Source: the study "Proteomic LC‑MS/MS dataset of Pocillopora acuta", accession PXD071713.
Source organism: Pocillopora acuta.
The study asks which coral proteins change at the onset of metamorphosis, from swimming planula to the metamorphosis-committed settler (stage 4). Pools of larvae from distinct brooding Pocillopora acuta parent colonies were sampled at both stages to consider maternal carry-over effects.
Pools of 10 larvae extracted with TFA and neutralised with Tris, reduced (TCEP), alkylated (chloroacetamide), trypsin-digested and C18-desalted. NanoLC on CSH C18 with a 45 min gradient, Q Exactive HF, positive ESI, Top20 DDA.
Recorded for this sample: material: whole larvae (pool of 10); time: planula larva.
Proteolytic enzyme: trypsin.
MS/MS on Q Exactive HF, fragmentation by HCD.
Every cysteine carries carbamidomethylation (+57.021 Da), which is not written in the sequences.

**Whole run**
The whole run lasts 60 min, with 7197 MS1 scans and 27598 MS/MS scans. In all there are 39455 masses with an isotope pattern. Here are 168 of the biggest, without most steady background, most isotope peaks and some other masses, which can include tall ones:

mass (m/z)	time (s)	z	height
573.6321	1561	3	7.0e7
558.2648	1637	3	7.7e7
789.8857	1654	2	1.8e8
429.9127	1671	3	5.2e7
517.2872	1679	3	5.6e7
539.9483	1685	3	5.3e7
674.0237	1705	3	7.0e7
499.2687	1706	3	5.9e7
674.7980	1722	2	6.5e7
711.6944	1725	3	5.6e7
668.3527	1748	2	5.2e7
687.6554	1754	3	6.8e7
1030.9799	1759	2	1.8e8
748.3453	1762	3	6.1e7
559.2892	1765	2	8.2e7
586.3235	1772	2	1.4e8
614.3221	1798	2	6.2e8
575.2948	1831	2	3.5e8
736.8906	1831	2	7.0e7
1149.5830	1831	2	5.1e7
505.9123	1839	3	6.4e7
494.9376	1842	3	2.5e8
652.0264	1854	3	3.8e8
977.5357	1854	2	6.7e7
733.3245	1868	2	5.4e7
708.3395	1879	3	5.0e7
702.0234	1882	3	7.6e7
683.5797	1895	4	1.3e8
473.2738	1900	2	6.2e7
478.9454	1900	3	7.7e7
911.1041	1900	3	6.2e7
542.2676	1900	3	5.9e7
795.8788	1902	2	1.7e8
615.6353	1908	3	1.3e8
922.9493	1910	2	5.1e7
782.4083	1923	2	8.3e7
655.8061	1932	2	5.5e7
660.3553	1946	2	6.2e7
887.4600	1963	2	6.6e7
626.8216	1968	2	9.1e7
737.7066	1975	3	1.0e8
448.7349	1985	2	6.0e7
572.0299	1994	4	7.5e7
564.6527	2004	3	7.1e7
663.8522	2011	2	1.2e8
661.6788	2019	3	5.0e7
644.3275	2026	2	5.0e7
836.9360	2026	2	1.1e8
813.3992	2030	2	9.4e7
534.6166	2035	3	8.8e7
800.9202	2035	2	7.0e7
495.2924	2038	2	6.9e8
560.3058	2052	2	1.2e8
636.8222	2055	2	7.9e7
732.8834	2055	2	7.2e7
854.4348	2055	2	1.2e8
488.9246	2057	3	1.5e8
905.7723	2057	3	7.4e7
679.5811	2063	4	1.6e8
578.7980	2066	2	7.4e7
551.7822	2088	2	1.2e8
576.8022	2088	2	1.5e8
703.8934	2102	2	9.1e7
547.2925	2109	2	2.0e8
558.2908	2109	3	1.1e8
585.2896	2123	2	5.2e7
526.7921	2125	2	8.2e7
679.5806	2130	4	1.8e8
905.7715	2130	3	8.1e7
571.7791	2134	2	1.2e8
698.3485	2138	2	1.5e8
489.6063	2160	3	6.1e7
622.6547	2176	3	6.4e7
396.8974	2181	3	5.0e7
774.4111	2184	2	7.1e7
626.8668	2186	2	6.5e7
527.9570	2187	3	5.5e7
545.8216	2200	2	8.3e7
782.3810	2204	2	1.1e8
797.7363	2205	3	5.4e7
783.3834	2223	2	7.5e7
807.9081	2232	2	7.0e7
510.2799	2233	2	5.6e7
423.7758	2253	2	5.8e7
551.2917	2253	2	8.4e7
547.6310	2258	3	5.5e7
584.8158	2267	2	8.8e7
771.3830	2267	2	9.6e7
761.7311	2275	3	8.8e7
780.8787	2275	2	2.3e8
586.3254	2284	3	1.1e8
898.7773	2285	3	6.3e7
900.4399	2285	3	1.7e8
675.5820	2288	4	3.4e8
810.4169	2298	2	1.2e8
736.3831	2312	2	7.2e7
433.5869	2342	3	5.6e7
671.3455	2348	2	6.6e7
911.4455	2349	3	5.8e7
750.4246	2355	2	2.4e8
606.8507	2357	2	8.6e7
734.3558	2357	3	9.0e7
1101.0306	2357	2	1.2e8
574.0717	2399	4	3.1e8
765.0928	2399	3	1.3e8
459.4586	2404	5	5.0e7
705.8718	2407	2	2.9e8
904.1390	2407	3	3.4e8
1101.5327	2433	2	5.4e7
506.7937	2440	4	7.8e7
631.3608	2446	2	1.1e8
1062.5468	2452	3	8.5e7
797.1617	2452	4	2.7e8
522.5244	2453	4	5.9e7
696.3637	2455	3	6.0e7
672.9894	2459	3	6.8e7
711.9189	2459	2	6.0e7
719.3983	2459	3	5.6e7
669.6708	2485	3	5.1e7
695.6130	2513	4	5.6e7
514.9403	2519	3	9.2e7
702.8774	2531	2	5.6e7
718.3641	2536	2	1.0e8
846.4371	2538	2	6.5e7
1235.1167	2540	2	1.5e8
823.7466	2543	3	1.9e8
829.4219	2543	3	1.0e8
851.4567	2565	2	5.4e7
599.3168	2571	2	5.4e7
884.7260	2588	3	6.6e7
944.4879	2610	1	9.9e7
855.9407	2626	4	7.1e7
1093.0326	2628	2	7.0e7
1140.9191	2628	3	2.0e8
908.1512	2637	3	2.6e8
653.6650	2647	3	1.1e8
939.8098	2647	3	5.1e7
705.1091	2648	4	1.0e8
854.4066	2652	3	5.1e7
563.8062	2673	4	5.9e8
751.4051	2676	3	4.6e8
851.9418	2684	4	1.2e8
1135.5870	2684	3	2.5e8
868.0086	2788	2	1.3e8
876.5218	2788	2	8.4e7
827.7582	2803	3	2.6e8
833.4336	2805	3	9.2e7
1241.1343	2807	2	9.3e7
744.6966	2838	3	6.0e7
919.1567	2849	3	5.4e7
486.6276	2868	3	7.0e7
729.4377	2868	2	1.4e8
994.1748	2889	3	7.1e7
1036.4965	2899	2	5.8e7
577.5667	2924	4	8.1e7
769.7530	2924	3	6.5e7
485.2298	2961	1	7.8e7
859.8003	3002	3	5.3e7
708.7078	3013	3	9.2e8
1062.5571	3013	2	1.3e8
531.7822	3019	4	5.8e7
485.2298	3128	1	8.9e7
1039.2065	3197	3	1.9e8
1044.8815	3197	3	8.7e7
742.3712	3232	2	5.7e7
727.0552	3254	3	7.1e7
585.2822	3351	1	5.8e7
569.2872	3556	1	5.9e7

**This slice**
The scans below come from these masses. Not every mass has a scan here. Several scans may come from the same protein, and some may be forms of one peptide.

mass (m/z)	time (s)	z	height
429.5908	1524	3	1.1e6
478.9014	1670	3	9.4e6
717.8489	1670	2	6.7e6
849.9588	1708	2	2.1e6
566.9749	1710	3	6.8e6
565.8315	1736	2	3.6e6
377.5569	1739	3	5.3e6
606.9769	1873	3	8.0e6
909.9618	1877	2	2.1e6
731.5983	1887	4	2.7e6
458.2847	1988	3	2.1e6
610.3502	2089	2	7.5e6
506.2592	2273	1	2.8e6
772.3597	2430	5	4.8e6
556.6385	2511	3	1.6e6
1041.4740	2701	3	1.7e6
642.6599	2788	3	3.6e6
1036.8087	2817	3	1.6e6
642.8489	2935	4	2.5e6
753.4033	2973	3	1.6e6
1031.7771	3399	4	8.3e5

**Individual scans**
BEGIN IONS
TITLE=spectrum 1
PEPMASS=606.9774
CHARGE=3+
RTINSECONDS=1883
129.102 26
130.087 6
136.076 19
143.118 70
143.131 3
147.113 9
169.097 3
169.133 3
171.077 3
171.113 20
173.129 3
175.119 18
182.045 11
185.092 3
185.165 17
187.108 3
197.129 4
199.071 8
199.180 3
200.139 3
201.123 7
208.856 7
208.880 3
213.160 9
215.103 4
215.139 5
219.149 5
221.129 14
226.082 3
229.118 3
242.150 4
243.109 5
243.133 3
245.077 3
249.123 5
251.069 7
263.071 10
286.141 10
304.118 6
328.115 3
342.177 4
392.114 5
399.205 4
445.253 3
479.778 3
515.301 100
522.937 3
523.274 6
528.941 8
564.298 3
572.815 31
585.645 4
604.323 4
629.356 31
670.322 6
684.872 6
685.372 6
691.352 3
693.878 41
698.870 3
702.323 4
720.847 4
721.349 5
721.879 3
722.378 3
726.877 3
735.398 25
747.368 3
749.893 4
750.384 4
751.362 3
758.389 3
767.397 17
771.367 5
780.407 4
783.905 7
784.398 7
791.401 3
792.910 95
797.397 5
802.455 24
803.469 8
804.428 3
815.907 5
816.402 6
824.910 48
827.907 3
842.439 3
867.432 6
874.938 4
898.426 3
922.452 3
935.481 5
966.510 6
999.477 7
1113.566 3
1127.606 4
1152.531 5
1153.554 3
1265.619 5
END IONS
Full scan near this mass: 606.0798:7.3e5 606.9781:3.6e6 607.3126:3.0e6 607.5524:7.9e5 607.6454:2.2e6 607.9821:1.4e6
Explained peaks: 143.118 (a2); 171.113 (b2); 175.119 (y1); 187.108 (VD-CO internal); 201.123 (LD-CO internal); 215.103 (VD internal); 215.139 (EL-CO internal); 229.118 (LD internal); 243.133 (EL internal); 263.071 (DM(ox) internal); 286.141 (b3); 392.114 (DM(ox)E internal); 445.253 (y4); 479.778 (y8(2+)); 515.301 (y9(2+)); 564.298 (y10-NH3(2+)); 572.815 (y10(2+)); 585.645 (precursor-CH4SO(3+)); 629.356 (y11(2+)); 684.872 (y12-H2O(2+)); 685.372 (y12-NH3(2+)); 693.878 (y12(2+)); 735.398 (y13-CH4SO(2+)); 758.389 (y13-H2O(2+)); 767.397 (y13(2+)); 792.910 (y14-CH4SO(2+)); 802.455 (y7); 815.907 (y14-H2O(2+)); 816.402 (y14-NH3(2+)); 824.910 (y14(2+))
Assignment: AVDM(ox)ELDARPFLGNVR
Confidence: 99%
Runners-up: nothing close

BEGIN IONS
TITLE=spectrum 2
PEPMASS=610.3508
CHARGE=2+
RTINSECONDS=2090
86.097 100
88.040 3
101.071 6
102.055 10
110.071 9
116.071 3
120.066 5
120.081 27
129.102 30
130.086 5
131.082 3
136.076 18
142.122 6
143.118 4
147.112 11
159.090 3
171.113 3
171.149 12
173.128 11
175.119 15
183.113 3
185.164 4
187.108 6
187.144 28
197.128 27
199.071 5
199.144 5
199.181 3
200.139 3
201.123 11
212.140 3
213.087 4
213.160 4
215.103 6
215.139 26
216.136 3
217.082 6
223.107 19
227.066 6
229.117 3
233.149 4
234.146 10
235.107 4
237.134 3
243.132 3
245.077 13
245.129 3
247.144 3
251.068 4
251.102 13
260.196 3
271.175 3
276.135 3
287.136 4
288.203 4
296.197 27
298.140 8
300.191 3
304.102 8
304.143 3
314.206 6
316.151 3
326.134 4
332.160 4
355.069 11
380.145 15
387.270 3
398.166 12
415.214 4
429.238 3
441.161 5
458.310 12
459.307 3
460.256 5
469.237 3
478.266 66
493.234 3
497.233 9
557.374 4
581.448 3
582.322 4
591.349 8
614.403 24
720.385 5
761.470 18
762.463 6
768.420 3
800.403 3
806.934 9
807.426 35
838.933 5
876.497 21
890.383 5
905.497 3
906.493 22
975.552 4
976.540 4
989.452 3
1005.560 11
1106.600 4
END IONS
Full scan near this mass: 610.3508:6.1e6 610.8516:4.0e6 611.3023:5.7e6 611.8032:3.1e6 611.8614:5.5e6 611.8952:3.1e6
Explained peaks: 86.097 (immonium L/I); 102.055 (immonium E); 120.081 (immonium F); 129.102 (y1-H2O); 130.086 (y1-NH3); 147.112 (y1); 171.149 (VV-CO internal); 173.128 (TV-CO internal); 183.113 (TV-H2O internal); 187.108 (VS internal); 187.144 (a2); 197.128 (b2-H2O); 199.071 (SE-H2O internal); 199.144 (VV internal); 201.123 (TV internal); 215.139 (b2); 216.136 (y2-H2O); 217.082 (SE internal); 234.146 (y2); 235.107 (FS internal); 243.132 (EI internal); 245.129 (PF internal); 296.197 (b3-H2O); 298.140 (VSE-H2O internal); 300.191 (TVV internal); 314.206 (b3); 316.151 (VSE internal); 332.160 (PFS internal); 460.256 (y4-H2O); 478.266 (y4); 591.349 (y5); 720.385 (y6); 807.426 (y7); 906.493 (y8); 1005.560 (y9); 1106.600 (y10)
Assignment: ITVVSEIPFSK
Confidence: 99%
Runners-up: nothing close

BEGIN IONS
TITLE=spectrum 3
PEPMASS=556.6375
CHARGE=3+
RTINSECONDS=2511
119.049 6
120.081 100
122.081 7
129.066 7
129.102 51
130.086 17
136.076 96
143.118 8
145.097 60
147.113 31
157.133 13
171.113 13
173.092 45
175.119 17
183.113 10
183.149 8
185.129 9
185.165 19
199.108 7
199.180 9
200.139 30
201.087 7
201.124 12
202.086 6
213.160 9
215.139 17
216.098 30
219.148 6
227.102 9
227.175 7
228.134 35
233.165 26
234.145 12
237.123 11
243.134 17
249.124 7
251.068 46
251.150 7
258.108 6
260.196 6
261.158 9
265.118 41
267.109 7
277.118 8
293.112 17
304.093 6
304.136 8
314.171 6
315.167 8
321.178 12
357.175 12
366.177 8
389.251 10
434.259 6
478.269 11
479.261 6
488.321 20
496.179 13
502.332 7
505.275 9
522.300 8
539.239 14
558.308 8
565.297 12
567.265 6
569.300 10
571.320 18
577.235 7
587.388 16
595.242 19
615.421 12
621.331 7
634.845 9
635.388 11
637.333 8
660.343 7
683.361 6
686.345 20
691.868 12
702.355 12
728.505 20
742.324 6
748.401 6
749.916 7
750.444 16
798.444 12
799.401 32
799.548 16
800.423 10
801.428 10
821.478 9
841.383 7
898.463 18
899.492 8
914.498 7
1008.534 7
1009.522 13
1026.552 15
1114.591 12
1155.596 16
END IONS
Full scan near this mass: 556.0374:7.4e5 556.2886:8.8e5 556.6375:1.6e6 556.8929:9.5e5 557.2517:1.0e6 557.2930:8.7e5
Explained peaks: 129.102 (y1-H2O); 130.086 (y1-NH3); 145.097 (a2); 147.113 (y1); 173.092 (b2); 234.145 (y2); 321.178 (y3); 357.175 (NLE internal); 366.177 (LDH internal); 434.259 (y4); 479.261 (LDHL internal); 505.275 (y9-NH3(2+)); 569.300 (y10-H2O(2+)); 571.320 (y5); 634.845 (y11(2+)); 683.361 (y12-NH3(2+)); 686.345 (y6); 691.868 (y12(2+)); 748.401 (y13(2+)); 1008.534 (y9-H2O); 1009.522 (y9-NH3); 1026.552 (y9); 1155.596 (y10)
Assignment: TAINLEQVLDHLSSK
Confidence: 99%
Runners-up: nothing close

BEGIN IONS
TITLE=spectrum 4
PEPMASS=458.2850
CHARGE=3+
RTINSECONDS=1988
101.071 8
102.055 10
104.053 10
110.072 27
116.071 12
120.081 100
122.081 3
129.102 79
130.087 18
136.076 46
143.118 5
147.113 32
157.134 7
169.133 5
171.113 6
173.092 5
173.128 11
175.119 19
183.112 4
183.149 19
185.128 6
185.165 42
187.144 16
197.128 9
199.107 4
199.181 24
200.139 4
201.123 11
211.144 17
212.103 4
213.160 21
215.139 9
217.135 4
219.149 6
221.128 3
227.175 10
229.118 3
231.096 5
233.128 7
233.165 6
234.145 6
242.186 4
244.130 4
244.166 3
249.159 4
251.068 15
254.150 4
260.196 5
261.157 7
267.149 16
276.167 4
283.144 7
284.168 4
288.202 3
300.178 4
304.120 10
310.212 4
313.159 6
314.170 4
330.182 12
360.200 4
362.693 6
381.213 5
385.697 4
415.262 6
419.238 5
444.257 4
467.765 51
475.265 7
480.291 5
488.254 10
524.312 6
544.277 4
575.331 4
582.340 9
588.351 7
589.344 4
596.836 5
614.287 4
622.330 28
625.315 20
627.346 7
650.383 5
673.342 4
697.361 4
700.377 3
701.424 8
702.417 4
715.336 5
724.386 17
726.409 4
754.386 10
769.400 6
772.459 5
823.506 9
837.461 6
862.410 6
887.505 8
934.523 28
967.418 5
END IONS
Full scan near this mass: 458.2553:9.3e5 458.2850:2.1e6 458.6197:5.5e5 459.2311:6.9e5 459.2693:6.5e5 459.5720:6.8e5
Explained peaks: 101.071 (immonium Q); 110.072 (immonium H); 175.119 (y1); 185.165 (a2); 213.160 (b2); 310.212 (PLV internal); 313.159 (y5(2+)); 360.200 (y3); 362.693 (y6(2+)); 419.238 (y7(2+)); 467.765 (y8(2+)); 488.254 (y4); 524.312 (y9(2+)); 575.331 (PLVHQ internal); 625.315 (y5); 724.386 (y6); 837.461 (y7); 934.523 (y8)
Assignment: IVILPLVHQGQR
Confidence: 99%
Runners-up: nothing close

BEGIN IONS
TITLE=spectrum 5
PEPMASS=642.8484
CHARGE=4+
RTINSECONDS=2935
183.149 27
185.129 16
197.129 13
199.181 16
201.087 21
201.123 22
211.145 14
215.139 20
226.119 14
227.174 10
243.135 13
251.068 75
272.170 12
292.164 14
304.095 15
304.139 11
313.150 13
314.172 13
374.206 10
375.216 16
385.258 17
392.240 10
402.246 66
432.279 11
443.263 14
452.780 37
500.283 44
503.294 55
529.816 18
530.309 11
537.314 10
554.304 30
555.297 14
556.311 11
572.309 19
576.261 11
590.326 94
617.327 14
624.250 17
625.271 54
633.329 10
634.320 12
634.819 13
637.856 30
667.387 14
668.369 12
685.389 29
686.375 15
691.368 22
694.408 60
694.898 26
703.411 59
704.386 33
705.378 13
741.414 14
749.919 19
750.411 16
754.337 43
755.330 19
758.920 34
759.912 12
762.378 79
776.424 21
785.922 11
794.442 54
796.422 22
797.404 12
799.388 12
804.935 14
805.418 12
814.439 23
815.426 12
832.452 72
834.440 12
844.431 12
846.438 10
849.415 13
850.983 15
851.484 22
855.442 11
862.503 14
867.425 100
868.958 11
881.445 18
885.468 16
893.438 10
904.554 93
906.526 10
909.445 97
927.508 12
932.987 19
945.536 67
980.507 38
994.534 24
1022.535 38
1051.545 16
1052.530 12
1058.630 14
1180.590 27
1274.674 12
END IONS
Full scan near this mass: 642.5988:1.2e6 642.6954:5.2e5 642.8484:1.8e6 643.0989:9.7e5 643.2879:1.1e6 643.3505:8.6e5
Explained peaks: 185.129 (AL internal); 199.181 (LL-CO internal); 201.087 (AE internal); 201.123 (LS internal); 215.139 (EL-CO internal); 227.174 (LL internal); 243.135 (EL internal); 292.164 (b2); 314.172 (LAE internal); 402.246 (y4); 443.263 (LSNK internal); 503.294 (y5); 537.314 (y10(2+)); 590.326 (y6); 637.856 (y12(2+)); 703.411 (y7); 749.919 (y14-H2O(2+)); 750.411 (y14-NH3(2+)); 754.337 (b6); 758.920 (y14(2+)); 785.922 (y15-NH3(2+)); 794.442 (y15(2+)); 814.439 (y8-H2O); 815.426 (y8-NH3); 832.452 (y8); 849.415 (b7-H2O); 850.983 (y16(2+)); 851.484 (y16(2+) 13C); 867.425 (b7); 932.987 (b16(2+)); 945.536 (y9); 980.507 (b8); 1051.545 (b9); 1180.590 (b10)
Assignment: YKEFDALLAELSNKLELSTGAVR at M+1
Confidence: 99%
Runners-up: nothing close

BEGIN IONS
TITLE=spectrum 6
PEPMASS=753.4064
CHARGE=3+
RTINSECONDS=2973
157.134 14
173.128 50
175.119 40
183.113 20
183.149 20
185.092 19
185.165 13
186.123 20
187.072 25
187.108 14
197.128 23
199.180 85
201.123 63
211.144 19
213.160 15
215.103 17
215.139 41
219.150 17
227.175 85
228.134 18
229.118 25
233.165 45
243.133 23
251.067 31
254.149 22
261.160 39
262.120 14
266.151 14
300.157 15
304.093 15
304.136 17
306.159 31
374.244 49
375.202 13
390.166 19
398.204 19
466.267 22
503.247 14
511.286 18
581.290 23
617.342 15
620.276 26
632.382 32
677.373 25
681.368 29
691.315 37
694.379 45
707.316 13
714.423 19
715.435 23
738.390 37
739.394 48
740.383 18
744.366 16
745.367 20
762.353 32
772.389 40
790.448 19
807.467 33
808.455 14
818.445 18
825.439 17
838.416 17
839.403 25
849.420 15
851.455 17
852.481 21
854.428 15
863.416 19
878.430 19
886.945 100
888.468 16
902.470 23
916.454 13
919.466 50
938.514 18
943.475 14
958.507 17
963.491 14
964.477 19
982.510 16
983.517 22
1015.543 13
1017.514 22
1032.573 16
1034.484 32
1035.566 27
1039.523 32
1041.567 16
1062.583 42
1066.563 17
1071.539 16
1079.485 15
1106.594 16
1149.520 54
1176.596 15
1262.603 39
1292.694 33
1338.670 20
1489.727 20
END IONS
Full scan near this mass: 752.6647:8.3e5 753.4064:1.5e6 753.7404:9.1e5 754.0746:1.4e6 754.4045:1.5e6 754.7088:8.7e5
Explained peaks: 173.128 (a2); 183.113 (b2-H2O); 201.123 (b2); 466.267 (y4); 581.290 (y5); 694.379 (y6); 790.448 (y7-NH3); 807.467 (y7); 825.439 (b7); 888.468 (b16-NH3(2+)); 964.477 (y17-NH3(2+)); 1035.566 (y9); 1039.523 (b9); 1106.594 (y10); 1338.670 (b12)
Assignment: SLLVQHM(ox)VDLADILLDGYVK
Confidence: 98%
Runners-up: nothing close
Probably co-isolated: IIFLPSVNLLDDFPEKENR (3+, m/z 753.74): 175.119 (y1); 227.175 (b2); 374.244 (b3); 772.389 (y6); 919.466 (y7); 1034.484 (y8); 1149.520 (y9); 1262.603 (y10); 1489.727 (y12)

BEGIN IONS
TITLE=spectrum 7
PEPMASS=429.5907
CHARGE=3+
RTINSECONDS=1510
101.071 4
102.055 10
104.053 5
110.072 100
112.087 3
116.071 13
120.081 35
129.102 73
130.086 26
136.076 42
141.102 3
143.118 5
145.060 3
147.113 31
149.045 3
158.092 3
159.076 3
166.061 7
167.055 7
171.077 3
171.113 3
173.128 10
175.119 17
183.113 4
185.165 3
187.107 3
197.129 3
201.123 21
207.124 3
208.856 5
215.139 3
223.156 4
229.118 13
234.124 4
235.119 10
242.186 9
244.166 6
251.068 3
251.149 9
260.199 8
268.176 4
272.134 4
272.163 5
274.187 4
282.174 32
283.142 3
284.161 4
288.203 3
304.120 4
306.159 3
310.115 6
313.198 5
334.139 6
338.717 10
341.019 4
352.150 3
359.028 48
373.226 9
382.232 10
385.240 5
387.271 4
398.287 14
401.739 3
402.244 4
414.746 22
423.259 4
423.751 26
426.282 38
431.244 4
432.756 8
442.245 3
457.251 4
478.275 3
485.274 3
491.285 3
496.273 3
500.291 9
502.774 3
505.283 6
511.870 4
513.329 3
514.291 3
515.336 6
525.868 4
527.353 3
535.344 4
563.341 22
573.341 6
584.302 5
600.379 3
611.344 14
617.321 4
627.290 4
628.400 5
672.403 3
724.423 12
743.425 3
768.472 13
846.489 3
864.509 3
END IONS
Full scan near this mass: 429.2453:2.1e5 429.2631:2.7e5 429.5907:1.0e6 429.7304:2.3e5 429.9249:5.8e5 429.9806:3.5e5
Explained peaks: 110.072 (immonium H); 112.087 (immonium R-NH3); 129.102 (y1-H2O); 130.086 (y1-NH3); 136.076 (immonium Y); 147.113 (y1); 173.128 (LS-CO internal); 183.113 (LS-H2O internal); 201.123 (LS internal); 223.156 (IH-CO internal); 242.186 (y2-H2O); 251.149 (IH internal); 260.199 (y2); 282.174 (b5(2+)); 313.198 (b3); 334.139 (STY-H2O internal); 338.717 (b6(2+)); 352.150 (STY internal); 373.226 (b7-H2O(2+)); 382.232 (b7(2+)); 398.287 (a4); 423.259 (y3); 423.751 (b8-H2O(2+)); 426.282 (b4); 431.244 (y7(2+)); 432.756 (b8(2+)); 505.283 (b9-H2O(2+)); 514.291 (b9(2+)); 535.344 (a5); 563.341 (b5); 611.344 (y5); 724.423 (y6); 846.489 (b8-H2O); 864.509 (b8)
Assignment: RGVIHLSTYLK
Confidence: 99%
Runners-up: nothing close

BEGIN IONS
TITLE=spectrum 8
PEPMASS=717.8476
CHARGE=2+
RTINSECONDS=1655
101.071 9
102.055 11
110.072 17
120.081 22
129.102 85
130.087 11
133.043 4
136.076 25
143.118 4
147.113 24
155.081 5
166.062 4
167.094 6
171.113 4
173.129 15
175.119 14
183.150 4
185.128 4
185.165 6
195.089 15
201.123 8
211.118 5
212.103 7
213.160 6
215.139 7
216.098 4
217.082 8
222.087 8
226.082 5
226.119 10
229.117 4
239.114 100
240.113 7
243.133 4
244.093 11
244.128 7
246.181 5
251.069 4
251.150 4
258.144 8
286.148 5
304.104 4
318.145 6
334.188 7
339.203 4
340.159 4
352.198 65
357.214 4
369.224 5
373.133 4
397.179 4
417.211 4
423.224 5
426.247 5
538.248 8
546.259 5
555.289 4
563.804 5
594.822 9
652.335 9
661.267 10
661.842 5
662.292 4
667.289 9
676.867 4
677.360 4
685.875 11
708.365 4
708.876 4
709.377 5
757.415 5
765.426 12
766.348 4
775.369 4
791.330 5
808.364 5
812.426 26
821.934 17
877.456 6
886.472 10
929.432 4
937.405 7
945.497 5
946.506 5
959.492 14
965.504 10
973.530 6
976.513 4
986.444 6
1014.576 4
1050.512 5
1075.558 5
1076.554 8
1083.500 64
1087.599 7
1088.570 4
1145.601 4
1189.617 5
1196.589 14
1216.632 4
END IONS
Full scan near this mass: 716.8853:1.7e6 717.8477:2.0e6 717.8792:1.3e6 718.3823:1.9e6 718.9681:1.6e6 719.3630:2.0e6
Explained peaks: 102.055 (immonium E); 110.072 (immonium H); 120.081 (immonium F); 129.102 (y1-H2O); 130.087 (y1-NH3); 136.076 (immonium Y); 147.113 (y1); 211.118 (a2); 239.114 (b2); 258.144 (y2-H2O); 318.145 (PGY internal); 334.188 (b3-H2O); 352.198 (b3); 417.211 (PGYV internal); 423.224 (y3); 538.248 (y4); 546.259 (PGYVE internal); 667.289 (y5); 929.432 (y7); 986.444 (y8); 1083.500 (y9); 1196.589 (y10)
Assignment: THLPGYVEDFEK
Confidence: 99%
Runners-up: nothing close

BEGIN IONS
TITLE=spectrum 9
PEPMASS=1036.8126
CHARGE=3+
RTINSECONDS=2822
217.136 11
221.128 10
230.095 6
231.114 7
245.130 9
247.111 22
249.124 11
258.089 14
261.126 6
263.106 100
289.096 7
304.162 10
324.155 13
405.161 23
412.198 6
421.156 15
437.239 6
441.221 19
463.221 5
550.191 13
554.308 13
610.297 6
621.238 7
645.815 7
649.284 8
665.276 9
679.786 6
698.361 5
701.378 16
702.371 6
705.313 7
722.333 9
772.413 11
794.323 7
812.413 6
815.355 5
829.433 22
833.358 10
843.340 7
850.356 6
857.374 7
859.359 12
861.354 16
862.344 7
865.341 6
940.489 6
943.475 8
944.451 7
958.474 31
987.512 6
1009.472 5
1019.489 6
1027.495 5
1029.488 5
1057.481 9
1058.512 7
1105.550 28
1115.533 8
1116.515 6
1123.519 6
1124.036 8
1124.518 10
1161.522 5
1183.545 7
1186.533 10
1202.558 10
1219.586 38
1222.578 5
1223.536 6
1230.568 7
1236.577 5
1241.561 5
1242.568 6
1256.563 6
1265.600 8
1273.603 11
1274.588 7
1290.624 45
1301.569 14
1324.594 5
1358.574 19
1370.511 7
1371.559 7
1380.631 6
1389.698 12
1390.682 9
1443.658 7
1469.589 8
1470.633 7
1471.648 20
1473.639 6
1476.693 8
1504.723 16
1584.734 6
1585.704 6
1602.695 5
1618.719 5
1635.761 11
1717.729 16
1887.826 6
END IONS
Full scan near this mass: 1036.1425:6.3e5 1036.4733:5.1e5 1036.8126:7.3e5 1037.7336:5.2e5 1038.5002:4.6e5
Explained peaks: 217.136 (IM-CO internal); 221.128 (a2); 231.114 (b2-H2O); 245.130 (IM internal); 249.124 (b2); 304.162 (y2); 441.221 (y3); 463.221 (b4); 554.308 (y4); 610.297 (y9(2+)); 645.815 (y10(2+)); 679.786 (b12(2+)); 701.378 (y5); 812.413 (y6-NH3); 829.433 (y6); 833.358 (a7); 843.340 (b7-H2O); 850.356 (b15-H2O(2+)); 859.359 (b15(2+)); 861.354 (b7); 958.474 (y7); 1029.488 (a9); 1057.481 (b9); 1105.550 (y8); 1123.519 (y19(2+)); 1183.545 (y20-NH3(2+)); 1186.533 (b10); 1202.558 (y9-NH3); 1219.586 (y9); 1242.568 (y21(2+)); 1273.603 (y10-NH3); 1290.624 (y10); 1301.569 (b11); 1324.594 (b23-H2O(2+)); 1358.574 (b12); 1389.698 (y11); 1443.658 (a13); 1471.648 (b13); 1504.723 (y12); 1602.695 (b14); 1618.719 (y13-NH3); 1635.761 (y13); 1717.729 (b15); 1887.826 (b17)
Assignment: FTVDCTHPVEDGIMDVANFEQFLHER at M+2
Confidence: 99%
Runners-up: nothing close

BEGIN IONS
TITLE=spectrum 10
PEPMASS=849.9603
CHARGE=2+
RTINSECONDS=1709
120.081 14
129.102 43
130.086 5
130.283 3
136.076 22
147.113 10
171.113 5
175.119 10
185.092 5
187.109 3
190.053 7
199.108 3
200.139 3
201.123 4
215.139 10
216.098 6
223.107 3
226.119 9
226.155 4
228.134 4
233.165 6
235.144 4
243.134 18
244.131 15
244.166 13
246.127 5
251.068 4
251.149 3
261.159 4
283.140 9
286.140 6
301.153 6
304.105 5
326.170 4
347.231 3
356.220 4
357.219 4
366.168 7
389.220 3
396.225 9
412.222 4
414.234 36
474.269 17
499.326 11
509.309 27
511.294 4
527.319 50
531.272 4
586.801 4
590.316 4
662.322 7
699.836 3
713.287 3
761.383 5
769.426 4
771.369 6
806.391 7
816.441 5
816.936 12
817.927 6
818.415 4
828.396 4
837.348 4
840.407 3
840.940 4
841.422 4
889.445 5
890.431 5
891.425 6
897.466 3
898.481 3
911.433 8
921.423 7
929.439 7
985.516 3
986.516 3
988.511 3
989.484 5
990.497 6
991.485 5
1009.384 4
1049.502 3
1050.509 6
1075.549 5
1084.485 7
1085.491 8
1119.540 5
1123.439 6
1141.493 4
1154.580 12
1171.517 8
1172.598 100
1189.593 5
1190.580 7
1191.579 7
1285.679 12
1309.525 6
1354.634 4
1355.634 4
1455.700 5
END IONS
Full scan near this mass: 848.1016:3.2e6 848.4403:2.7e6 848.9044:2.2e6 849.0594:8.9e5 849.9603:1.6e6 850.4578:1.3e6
Explained peaks: 129.102 (y1-H2O); 130.086 (y1-NH3); 147.113 (y1); 171.113 (b2); 226.155 (y2-H2O); 244.166 (y2); 286.140 (b3); 396.225 (b4-H2O); 412.222 (PSVQ internal); 414.234 (b4); 499.326 (a5); 509.309 (b5-H2O); 527.319 (b5); 531.272 (y5); 586.801 (y11(2+)); 662.322 (y6); 761.383 (y7); 889.445 (y8); 988.511 (y9); 1075.549 (y10); 1154.580 (y11-H2O); 1172.598 (y11); 1285.679 (y12)
Assignment: IGDKLPSVQVMEGTPK
Confidence: 99%
Runners-up: nothing close

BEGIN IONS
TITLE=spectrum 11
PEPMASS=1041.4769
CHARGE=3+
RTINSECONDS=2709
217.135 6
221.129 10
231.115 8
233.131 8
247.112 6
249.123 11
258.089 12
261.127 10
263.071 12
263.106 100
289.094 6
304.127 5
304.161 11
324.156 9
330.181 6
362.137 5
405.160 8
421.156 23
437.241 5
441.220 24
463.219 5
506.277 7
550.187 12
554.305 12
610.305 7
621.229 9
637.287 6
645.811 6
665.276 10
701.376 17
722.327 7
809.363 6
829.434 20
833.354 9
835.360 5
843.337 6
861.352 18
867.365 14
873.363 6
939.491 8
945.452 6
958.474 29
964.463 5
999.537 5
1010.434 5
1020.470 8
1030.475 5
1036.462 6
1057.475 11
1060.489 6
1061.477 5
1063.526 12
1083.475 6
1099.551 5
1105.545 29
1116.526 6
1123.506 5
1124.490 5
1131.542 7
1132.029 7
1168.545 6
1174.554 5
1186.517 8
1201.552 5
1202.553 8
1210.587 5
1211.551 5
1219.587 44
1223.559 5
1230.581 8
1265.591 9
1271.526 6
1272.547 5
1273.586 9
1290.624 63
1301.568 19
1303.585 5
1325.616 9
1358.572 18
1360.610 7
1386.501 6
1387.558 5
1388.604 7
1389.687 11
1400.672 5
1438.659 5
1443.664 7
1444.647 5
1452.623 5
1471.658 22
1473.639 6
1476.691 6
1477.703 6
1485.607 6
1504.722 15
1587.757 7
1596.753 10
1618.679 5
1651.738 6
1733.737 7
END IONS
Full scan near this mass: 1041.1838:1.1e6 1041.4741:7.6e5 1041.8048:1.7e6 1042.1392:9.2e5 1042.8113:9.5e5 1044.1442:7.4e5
Explained peaks: 221.129 (a2); 231.115 (b2-H2O); 233.131 (IM(ox)-CO internal); 249.123 (b2); 261.127 (IM(ox) internal); 263.071 (M(ox)D internal); 304.161 (y2); 330.181 (b3-H2O); 362.137 (M(ox)DV internal); 441.220 (y3); 463.219 (b4); 554.305 (y4); 610.305 (y9(2+)); 645.811 (y10(2+)); 701.376 (y5); 829.434 (y6); 843.337 (b7-H2O); 861.352 (b7); 867.365 (b15(2+)); 958.474 (y7); 1057.475 (b9); 1105.545 (y8); 1131.542 (y19(2+)); 1186.517 (b10); 1202.553 (y9-NH3); 1219.587 (y9); 1273.586 (y10-NH3); 1290.624 (y10); 1301.568 (b11); 1358.572 (b12); 1389.687 (y11); 1443.664 (a13); 1471.658 (b13); 1504.722 (y12); 1587.757 (y13-CH4SO); 1618.679 (b14); 1651.738 (y13); 1733.737 (b15)
Assignment: FTVDCTHPVEDGIM(ox)DVANFEQFLHER
Confidence: 90%
Runners-up: nothing close

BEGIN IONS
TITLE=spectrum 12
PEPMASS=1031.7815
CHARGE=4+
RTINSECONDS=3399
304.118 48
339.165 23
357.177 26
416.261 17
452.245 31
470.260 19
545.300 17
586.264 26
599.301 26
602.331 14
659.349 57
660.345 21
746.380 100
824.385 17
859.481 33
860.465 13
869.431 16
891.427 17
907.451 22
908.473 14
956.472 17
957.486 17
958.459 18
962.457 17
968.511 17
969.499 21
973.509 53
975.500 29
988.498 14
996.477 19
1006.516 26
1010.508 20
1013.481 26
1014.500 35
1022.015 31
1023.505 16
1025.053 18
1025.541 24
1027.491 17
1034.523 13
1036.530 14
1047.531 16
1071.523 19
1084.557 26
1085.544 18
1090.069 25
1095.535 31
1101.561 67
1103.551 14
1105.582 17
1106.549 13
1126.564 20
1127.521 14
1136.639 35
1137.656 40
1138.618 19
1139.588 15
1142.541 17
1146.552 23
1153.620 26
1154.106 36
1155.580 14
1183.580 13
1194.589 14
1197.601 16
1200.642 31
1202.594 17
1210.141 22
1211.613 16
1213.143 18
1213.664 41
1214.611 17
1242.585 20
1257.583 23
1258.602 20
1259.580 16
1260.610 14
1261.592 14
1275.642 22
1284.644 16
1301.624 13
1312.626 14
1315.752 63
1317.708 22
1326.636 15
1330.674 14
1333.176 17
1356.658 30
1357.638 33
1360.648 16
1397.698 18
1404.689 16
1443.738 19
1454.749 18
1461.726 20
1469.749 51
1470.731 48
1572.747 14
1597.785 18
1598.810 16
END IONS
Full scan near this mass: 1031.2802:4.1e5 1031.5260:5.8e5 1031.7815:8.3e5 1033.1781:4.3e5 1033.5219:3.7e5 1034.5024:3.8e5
Explained peaks: 339.165 (QEV-H2O internal); 357.177 (QEV internal); 416.261 (y3); 545.300 (y4); 586.264 (b5); 602.331 (y5); 659.349 (y6); 746.380 (y7); 956.472 (y9-NH3); 958.459 (b8); 968.511 (b17(2+)); 973.509 (y9); 1025.053 (b18(2+)); 1071.523 (b9); 1084.557 (y10-NH3); 1085.544 (y19-NH3(2+)); 1101.561 (y10); 1142.541 (b10); 1153.620 (b20(2+)); 1200.642 (y11); 1210.141 (b21(2+)); 1214.611 (y21(2+)); 1257.583 (b11); 1312.626 (y12-NH3); 1333.176 (b23(2+)); 1356.658 (b12); 1461.726 (b25(2+)); 1469.749 (b13); 1572.747 (y14)
Assignment: DAYVHPQFIADVIKPLQIEQIMDQEVQNLSGGELQR at M+2
Confidence: 98%
Runners-up: nothing close

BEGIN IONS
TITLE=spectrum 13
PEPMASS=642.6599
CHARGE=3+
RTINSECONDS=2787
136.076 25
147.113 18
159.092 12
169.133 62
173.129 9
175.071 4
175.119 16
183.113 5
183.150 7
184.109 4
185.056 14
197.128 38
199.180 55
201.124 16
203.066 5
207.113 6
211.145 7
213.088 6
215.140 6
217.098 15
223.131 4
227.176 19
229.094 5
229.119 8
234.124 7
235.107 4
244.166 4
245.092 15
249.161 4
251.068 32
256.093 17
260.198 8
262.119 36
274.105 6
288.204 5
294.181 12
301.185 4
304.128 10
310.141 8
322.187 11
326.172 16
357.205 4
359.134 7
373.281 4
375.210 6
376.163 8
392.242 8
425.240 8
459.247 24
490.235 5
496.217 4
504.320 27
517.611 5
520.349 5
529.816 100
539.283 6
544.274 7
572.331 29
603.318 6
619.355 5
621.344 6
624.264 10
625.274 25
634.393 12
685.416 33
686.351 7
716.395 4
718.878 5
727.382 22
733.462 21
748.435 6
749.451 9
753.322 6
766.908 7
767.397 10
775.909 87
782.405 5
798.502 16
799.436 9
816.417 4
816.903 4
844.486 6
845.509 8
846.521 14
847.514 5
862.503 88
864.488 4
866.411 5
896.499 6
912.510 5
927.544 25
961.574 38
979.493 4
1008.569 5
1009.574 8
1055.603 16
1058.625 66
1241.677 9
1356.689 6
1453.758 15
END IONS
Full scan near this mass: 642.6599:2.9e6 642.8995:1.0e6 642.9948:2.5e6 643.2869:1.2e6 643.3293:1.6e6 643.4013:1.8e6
Explained peaks: 159.092 (immonium W); 175.119 (y1); 234.124 (a2); 245.092 (b2-NH3); 262.119 (b2); 310.141 (PPD internal); 322.187 (y2); 359.134 (b3-NH3); 376.163 (b3); 459.247 (y3); 496.217 (PPDW internal); 517.611 (y12(3+)); 572.331 (y4); 621.344 (y9(2+)); 685.416 (y5); 718.878 (y11-NH3(2+)); 727.382 (y11(2+)); 753.322 (PPDWQE internal); 766.908 (y12-H2O(2+)); 767.397 (y12-NH3(2+)); 775.909 (y12(2+)); 798.502 (y6); 927.544 (y7); 1055.603 (y8); 1241.677 (y9); 1453.758 (y11)
Assignment: FNNPPDWQEILLHFR
Confidence: 99%
Runners-up: nothing close
Probably co-isolated: ILPVEVNFLLK (2+, m/z 642.90): 147.113 (y1); 227.176 (b2); 260.198 (y2); 373.281 (y3); 520.349 (y4); 634.393 (y5); 733.462 (y6); 862.503 (y7); 961.574 (y8); 1058.625 (y9)

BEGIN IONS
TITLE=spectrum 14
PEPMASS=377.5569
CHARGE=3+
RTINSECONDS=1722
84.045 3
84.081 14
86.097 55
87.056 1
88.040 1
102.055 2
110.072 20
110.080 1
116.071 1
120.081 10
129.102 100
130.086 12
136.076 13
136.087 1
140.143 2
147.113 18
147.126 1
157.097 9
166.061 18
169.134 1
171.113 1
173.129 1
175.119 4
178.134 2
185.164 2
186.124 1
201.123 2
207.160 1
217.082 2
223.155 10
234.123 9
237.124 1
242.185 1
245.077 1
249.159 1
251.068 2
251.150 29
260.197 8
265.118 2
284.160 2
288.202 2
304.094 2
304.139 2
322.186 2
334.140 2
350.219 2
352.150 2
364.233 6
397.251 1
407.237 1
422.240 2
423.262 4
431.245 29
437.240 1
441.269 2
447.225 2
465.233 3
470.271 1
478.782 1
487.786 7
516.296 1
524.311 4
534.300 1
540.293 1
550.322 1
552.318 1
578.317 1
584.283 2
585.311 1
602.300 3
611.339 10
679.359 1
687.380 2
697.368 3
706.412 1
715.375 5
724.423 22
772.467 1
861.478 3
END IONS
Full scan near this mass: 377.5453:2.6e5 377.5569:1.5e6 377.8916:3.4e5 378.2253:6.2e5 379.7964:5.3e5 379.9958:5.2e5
Relative to scan 7, the neutral mass is about 156.10 Da lighter. The peaks in common include that scan's y1, y2, y3, y5, y6 and y7(2+). Shifted by that mass: that scan's b3 to 157.097 (b2 here), b5 to 407.237 (b4 here).
Explained peaks: 84.081 (immonium K-NH3); 86.097 (immonium L/I); 110.072 (immonium H); 129.102 (a2); 130.086 (y1-NH3); 136.076 (immonium Y); 147.113 (y1); 157.097 (b2); 173.129 (LS-CO internal); 201.123 (LS internal); 223.155 (IH-CO internal); 237.124 (TY-CO internal); 242.185 (a3); 251.150 (IH internal); 260.197 (y2); 265.118 (TY internal); 334.140 (STY-H2O internal); 350.219 (VIH internal); 352.150 (STY internal); 364.233 (IHL internal); 407.237 (b4); 422.240 (y7-H2O(2+)); 423.262 (y3); 431.245 (y7(2+)); 465.233 (LSTY internal); 478.782 (y8-H2O(2+)); 487.786 (y8(2+)); 524.311 (y4); 611.339 (y5); 706.412 (y6-H2O); 724.423 (y6); 861.478 (y7)
Assignment: GVIHLSTYLK
Confidence: 99%
Runners-up: nothing close

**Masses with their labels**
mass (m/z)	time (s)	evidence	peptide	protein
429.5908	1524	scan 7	RGVIHLSTYLK	Large ribosomal subunit protein eL21 (A0A3M6TFV0)
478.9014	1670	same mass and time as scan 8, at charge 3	THLPGYVEDFEK	Peroxiredoxin-5 (A0A3M6UXS5)
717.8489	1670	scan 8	THLPGYVEDFEK	Peroxiredoxin-5 (A0A3M6UXS5)
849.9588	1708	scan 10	IGDKLPSVQVMEGTPK	Peroxiredoxin-5 (A0A3M6UXS5)
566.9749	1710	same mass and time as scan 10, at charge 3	IGDKLPSVQVMEGTPK	Peroxiredoxin-5 (A0A3M6UXS5)
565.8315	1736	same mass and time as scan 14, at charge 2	GVIHLSTYLK	Large ribosomal subunit protein eL21 (A0A3M6TFV0)
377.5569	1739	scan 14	GVIHLSTYLK	Large ribosomal subunit protein eL21 (A0A3M6TFV0)
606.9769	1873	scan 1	AVDM(ox)ELDARPFLGNVR	Peroxiredoxin-5 (A0A3M6UXS5)
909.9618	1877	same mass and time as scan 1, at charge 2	AVDM(ox)ELDARPFLGNVR	Peroxiredoxin-5 (A0A3M6UXS5)
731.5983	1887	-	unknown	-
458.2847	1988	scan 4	IVILPLVHQGQR	Nucleoporin Nup133/Nup155-like C-terminal domain-containing protein (A0AAU9XF50)
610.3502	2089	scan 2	ITVVSEIPFSK	Large ribosomal subunit protein eL22 (A0A3M6UBZ1)
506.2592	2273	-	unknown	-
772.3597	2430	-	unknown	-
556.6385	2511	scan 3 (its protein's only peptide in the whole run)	TAINLEQVLDHLSSK	non-specific serine/threonine protein kinase (A0A3M6UBT3) (rests on one peptide)
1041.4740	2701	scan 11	FTVDCTHPVEDGIM(ox)DVANFEQFLHER	Large ribosomal subunit protein eL22 (A0A3M6UBZ1)
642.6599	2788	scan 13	FNNPPDWQEILLHFR	ATP-binding cassette sub-family E member 1 (A0A3M6TFV3)
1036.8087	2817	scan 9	FTVDCTHPVEDGIMDVANFEQFLHER at M+2	Large ribosomal subunit protein eL22 (A0A3M6UBZ1)
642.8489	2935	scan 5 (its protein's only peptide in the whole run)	YKEFDALLAELSNKLELSTGAVR at M+1	non-specific serine/threonine protein kinase (A0A3M6UBT3) (rests on one peptide)
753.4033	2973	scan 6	SLLVQHM(ox)VDLADILLDGYVK	Nucleoporin Nup133/Nup155-like C-terminal domain-containing protein (A0AAU9XF50)
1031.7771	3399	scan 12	DAYVHPQFIADVIKPLQIEQIMDQEVQNLSGGELQR at M+2	ATP-binding cassette sub-family E member 1 (A0A3M6TFV3)

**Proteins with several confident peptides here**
- Scans 1, 8 and 10: 3 peptides of Peroxiredoxin-5 (pdam_00020644, A0A3M6UXS5, Pocillopora damicornis). These scans cover residues 31-46, 76-87 and 263-278 of its 315 residues.
- Scans 2, 9 and 11: 2 peptides of Large ribosomal subunit protein eL22 (pdam_00024707, A0A3M6UBZ1, Pocillopora damicornis). These scans cover residues 16-41 and 64-74 of its 124 residues.
- Scans 3 and 5: 2 peptides of non-specific serine/threonine protein kinase (pdam_00016118, A0A3M6UBT3, Pocillopora damicornis). These scans cover residues 72-94 and 191-205 of its 1650 residues.
- Scans 4 and 6: 2 peptides of Nucleoporin Nup133/Nup155-like C-terminal domain-containing protein (PMEA_00022633, A0AAU9XF50, Pocillopora meandrina). These scans cover residues 469-488 and 516-527 of its 833 residues.
- Scans 7 and 14: 2 peptides of Large ribosomal subunit protein eL21 (pdam_00008684, A0A3M6TFV0, Pocillopora damicornis). These scans cover residues 76-86 of its 215 residues.
- Scans 12 and 13: 2 peptides of ATP-binding cassette sub-family E member 1 (pdam_00008682, A0A3M6TFV3, Pocillopora damicornis). These scans cover residues 144-158 and 445-480 of its 610 residues.